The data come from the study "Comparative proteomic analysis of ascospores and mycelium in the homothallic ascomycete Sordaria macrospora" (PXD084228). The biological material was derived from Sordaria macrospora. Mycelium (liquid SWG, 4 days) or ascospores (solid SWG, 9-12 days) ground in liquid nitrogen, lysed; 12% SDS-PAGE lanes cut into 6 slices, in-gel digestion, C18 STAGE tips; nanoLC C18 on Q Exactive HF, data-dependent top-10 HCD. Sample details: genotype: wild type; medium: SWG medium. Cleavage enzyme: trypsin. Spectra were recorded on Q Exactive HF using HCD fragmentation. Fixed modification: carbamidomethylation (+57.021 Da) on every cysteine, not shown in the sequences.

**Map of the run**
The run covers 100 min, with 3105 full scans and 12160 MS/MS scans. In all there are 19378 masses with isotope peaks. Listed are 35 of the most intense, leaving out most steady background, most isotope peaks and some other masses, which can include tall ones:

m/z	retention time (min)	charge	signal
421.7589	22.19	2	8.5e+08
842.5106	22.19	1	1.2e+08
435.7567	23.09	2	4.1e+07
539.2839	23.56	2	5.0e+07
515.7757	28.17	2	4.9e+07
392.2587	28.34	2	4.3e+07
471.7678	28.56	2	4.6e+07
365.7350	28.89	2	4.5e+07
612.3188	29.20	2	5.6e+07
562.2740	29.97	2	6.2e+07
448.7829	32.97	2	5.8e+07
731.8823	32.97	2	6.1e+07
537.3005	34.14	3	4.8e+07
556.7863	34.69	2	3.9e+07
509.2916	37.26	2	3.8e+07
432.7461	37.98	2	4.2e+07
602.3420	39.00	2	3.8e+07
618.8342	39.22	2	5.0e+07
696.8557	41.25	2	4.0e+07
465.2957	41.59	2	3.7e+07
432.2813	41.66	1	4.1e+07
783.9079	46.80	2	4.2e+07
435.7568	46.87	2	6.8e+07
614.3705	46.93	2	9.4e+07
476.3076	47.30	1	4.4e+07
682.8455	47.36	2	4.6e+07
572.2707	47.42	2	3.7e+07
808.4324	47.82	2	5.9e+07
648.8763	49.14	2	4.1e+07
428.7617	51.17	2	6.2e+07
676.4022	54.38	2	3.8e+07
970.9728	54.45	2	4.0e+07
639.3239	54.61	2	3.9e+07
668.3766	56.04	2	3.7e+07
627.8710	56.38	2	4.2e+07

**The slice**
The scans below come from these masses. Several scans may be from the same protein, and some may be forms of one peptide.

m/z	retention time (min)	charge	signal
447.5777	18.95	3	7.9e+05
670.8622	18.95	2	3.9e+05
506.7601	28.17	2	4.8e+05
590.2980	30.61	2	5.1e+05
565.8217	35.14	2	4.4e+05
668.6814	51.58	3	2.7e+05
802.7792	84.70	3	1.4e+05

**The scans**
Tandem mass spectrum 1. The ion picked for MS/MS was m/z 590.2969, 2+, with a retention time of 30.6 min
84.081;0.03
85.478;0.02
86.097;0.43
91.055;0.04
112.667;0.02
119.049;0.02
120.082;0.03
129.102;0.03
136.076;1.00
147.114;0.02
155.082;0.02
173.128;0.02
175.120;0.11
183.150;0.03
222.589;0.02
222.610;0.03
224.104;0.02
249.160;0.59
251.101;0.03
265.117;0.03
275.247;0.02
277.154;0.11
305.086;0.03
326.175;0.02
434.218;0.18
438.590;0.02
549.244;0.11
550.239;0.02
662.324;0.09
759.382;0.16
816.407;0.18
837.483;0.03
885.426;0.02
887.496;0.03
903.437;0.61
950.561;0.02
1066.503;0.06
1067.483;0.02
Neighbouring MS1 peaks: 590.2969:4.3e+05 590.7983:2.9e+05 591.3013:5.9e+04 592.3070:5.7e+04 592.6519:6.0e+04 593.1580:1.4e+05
What each peak is:
- 175.120: y1 +R
- 434.218: y3 +CV
- 549.244: y4 +D
- 662.324: y5 +L
- 759.382: y6 +P
- 816.407: y7 +G
- 903.437: y8 +S
- 1066.503: y9 +Y
- 277.154: b2 +LY
- 885.426: y8-H2O
- 249.160: a2
- 155.082: int. GP
- 251.101: int. YS
- 86.097: immonium L/I
- 136.076: immonium Y
Candidate: LYSGPLDCVR (99%)

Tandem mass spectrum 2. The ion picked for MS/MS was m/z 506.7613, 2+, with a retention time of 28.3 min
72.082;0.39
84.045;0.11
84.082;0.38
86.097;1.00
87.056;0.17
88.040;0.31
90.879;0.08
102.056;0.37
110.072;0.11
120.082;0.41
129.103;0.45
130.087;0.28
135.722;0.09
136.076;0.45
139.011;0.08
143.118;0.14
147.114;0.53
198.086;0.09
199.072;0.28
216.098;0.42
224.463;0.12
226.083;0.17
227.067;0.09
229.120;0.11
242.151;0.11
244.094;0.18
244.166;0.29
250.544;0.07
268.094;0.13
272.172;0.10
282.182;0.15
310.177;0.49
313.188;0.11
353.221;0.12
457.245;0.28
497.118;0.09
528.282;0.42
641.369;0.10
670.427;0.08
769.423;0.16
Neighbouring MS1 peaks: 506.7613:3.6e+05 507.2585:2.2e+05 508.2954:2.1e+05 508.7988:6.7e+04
What each peak is:
- 147.114: y1 +K
- 310.177: y2 +Y
- 457.245: y3 +F
- 528.282: y4 +A
- 641.369: y5 +L
- 769.423: y7 +GA
- 244.094: b2 +NE
- 129.103: y1-H2O
- 130.087: y1-NH3
- 226.083: b2-H2O
- 227.067: b2-NH3
- 87.056: a1
- 216.098: a2
- 242.151: int. GAL
- 313.188: int. GALA
- 84.045: immonium E-H2O
- 84.082: immonium K-NH3
- 86.097: immonium L/I
- 102.056: immonium E
- 120.082: immonium F
- 136.076: immonium Y
Candidate: NEGALAFYK (99%)

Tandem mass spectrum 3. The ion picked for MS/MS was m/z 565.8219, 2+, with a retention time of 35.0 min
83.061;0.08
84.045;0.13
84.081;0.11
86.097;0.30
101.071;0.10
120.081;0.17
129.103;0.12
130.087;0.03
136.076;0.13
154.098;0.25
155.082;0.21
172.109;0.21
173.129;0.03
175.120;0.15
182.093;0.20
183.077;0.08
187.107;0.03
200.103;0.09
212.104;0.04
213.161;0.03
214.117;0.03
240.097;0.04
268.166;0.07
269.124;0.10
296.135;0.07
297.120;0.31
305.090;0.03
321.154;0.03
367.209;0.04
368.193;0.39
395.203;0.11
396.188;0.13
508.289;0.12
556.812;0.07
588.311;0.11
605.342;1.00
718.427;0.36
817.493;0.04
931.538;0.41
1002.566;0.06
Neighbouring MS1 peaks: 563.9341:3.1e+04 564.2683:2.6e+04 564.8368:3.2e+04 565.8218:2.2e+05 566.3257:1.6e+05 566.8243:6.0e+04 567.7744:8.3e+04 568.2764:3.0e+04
What each peak is:
- 175.120: y1 +R
- 508.289: y4 +GLY
- 605.342: y5 +P
- 718.427: y6 +L
- 817.493: y7 +V
- 931.538: y9 +GG
- 1002.566: y10 +A
- 200.103: b2 +QA
- 321.154: y2-NH3
- 588.311: y5-NH3
- 182.093: b2-H2O
- 183.077: b2-NH3
- 240.097: b3-NH3
- 296.135: b4-H2O
- 297.120: b4-NH3
- 395.203: b5-H2O
- 396.188: b5-NH3
- 101.071: a1
- 172.109: a2
- 556.812: precursor-H2O 2+
- 155.082: int. PG
- 213.161: int. VL
- 214.117: int. GGV
- 268.166: int. LPG
- 84.045: immonium Q-NH3
- 86.097: immonium L/I
- 136.076: immonium Y
Candidate: QAGGVLPGLYR (99%)

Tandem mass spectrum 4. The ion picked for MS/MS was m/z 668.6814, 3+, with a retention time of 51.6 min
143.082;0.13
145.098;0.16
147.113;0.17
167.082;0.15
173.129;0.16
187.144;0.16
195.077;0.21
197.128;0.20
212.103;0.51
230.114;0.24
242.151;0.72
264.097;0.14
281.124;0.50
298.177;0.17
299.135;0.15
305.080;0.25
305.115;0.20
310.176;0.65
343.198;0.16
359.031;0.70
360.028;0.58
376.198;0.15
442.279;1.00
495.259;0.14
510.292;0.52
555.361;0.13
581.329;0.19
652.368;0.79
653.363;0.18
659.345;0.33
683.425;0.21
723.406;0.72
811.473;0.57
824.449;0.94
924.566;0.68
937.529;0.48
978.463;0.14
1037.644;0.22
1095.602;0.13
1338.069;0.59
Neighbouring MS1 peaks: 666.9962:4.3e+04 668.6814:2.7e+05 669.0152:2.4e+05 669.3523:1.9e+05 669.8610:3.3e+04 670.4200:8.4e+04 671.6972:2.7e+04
What each peak is:
- 147.113: y1 +K
- 310.176: y2 +Y
- 510.292: y4 +SI
- 581.329: y5 +A
- 652.368: y6 +A
- 723.406: y7 +A
- 824.449: y8 +T
- 937.529: y9 +L
- 1095.602: y11 +SA
- 242.151: b2 +LQ
- 343.198: b3 +T
- 659.345: b6 +STQ
- 978.463: b9-H2O
- 143.082: int. AA
- 212.103: int. QT-H2O
- 230.114: int. QT
Candidate: LQTSTQYSSALTAAASIYK (99%)

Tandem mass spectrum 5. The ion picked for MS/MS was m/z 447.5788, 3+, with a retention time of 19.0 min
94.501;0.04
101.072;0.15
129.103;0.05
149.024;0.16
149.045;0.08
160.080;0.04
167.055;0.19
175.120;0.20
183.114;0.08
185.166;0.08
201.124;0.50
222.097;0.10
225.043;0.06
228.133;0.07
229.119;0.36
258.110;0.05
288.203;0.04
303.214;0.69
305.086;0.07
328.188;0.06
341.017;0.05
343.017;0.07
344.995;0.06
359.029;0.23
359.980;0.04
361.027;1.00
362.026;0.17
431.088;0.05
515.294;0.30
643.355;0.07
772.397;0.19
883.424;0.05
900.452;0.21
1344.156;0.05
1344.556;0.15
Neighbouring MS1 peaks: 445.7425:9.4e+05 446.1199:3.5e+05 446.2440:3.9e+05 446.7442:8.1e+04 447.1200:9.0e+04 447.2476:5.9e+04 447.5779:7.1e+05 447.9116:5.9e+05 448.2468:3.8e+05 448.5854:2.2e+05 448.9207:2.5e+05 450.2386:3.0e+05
What each peak is:
- 175.120: y1 +R
- 303.214: y2 +K
- 515.294: y4 +PD
- 643.355: y5 +Q
- 772.397: y6 +E
- 900.452: y7 +Q
- 229.119: b2 +LD
- 883.424: y7-NH3
- 201.124: a2
- 228.133: int. VQ
- 258.110: int. QE
- 328.188: int. DLV
- 101.072: immonium Q
Candidate: LDLVQEQPDKR (99%)

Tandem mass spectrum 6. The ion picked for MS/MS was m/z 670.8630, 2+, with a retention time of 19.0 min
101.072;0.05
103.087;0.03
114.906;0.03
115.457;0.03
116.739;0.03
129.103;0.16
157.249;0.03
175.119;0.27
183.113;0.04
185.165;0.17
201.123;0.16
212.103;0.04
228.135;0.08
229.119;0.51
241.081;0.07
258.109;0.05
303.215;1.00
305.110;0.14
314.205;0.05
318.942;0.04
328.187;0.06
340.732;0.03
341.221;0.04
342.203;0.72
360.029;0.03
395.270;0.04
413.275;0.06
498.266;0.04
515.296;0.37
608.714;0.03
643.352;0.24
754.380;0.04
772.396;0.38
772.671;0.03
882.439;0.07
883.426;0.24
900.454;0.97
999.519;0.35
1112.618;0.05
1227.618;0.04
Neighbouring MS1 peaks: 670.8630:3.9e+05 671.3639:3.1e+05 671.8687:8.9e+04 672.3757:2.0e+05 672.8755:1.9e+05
Same neutral mass as scan 5, at another charge and at about the same time. Shared peaks include that scan's b2, y1, y2, y4, y5, y6 and y7.
What each peak is:
- 175.119: y1 +R
- 303.215: y2 +K
- 515.296: y4 +PD
- 643.352: y5 +Q
- 772.396: y6 +E
- 900.454: y7 +Q
- 999.519: y8 +V
- 229.119: b2 +LD
- 342.203: b3 +L
- 498.266: y4-NH3
- 754.380: y6-H2O
- 882.439: y7-H2O
- 883.426: y7-NH3
- 201.123: a2
- 314.205: a3
- 228.135: int. VQ
- 258.109: int. QE
- 328.187: int. DLV
- 341.221: int. LVQ
- 101.072: immonium Q
Candidate: LDLVQEQPDKR (99%)

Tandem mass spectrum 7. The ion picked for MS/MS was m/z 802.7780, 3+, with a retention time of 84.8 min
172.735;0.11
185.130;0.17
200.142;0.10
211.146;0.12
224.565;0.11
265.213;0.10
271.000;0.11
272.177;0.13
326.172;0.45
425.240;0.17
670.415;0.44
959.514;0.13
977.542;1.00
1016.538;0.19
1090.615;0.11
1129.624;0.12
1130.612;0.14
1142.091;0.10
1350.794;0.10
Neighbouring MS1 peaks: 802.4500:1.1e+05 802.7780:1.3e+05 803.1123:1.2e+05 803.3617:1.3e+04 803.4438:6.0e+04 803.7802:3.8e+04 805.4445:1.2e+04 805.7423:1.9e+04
What each peak is:
- 670.415: y6
- 977.542: y9 +GSY
- 1090.615: y10 +L
- 185.130: b2 +IA
- 1016.538: b11
- 1129.624: b12 +L
- 959.514: y9-H2O
- 211.146: int. PL
- 326.172: int. PLD
- 425.240: int. PLDV
Candidate: IALYGGLAGEALWLGSYPLDVVK with an M+1 precursor (90%)

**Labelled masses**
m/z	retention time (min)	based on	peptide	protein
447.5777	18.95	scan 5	LDLVQEQPDKR	GTP-binding protein ypt5 (A0A8S9A339)
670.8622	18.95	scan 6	LDLVQEQPDKR	GTP-binding protein ypt5 (A0A8S9A339)
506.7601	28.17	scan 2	NEGALAFYK	Mitochondrial carrier protein (A0A8S8ZW46)
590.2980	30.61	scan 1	LYSGPLDCVR	Mitochondrial carrier protein (A0A8S8ZW46)
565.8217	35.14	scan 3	QAGGVLPGLYR	Mitochondrial carrier protein (A0A8S8ZW46)
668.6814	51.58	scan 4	LQTSTQYSSALTAAASIYK	Mitochondrial carrier protein (A0A8S8ZW46)
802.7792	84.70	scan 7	IALYGGLAGEALWLGSYPLDVVK with an M+1 precursor	Mitochondrial carrier protein (A0A8S8ZW46)

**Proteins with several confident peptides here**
- Scans 1, 2, 3, 4 and 7: 5 peptides of Mitochondrial carrier protein (SMACR_03708, A0A8S8ZW46). These scans cover residues 48-75, 160-169, 174-184 and 227-249 of its 313 residues.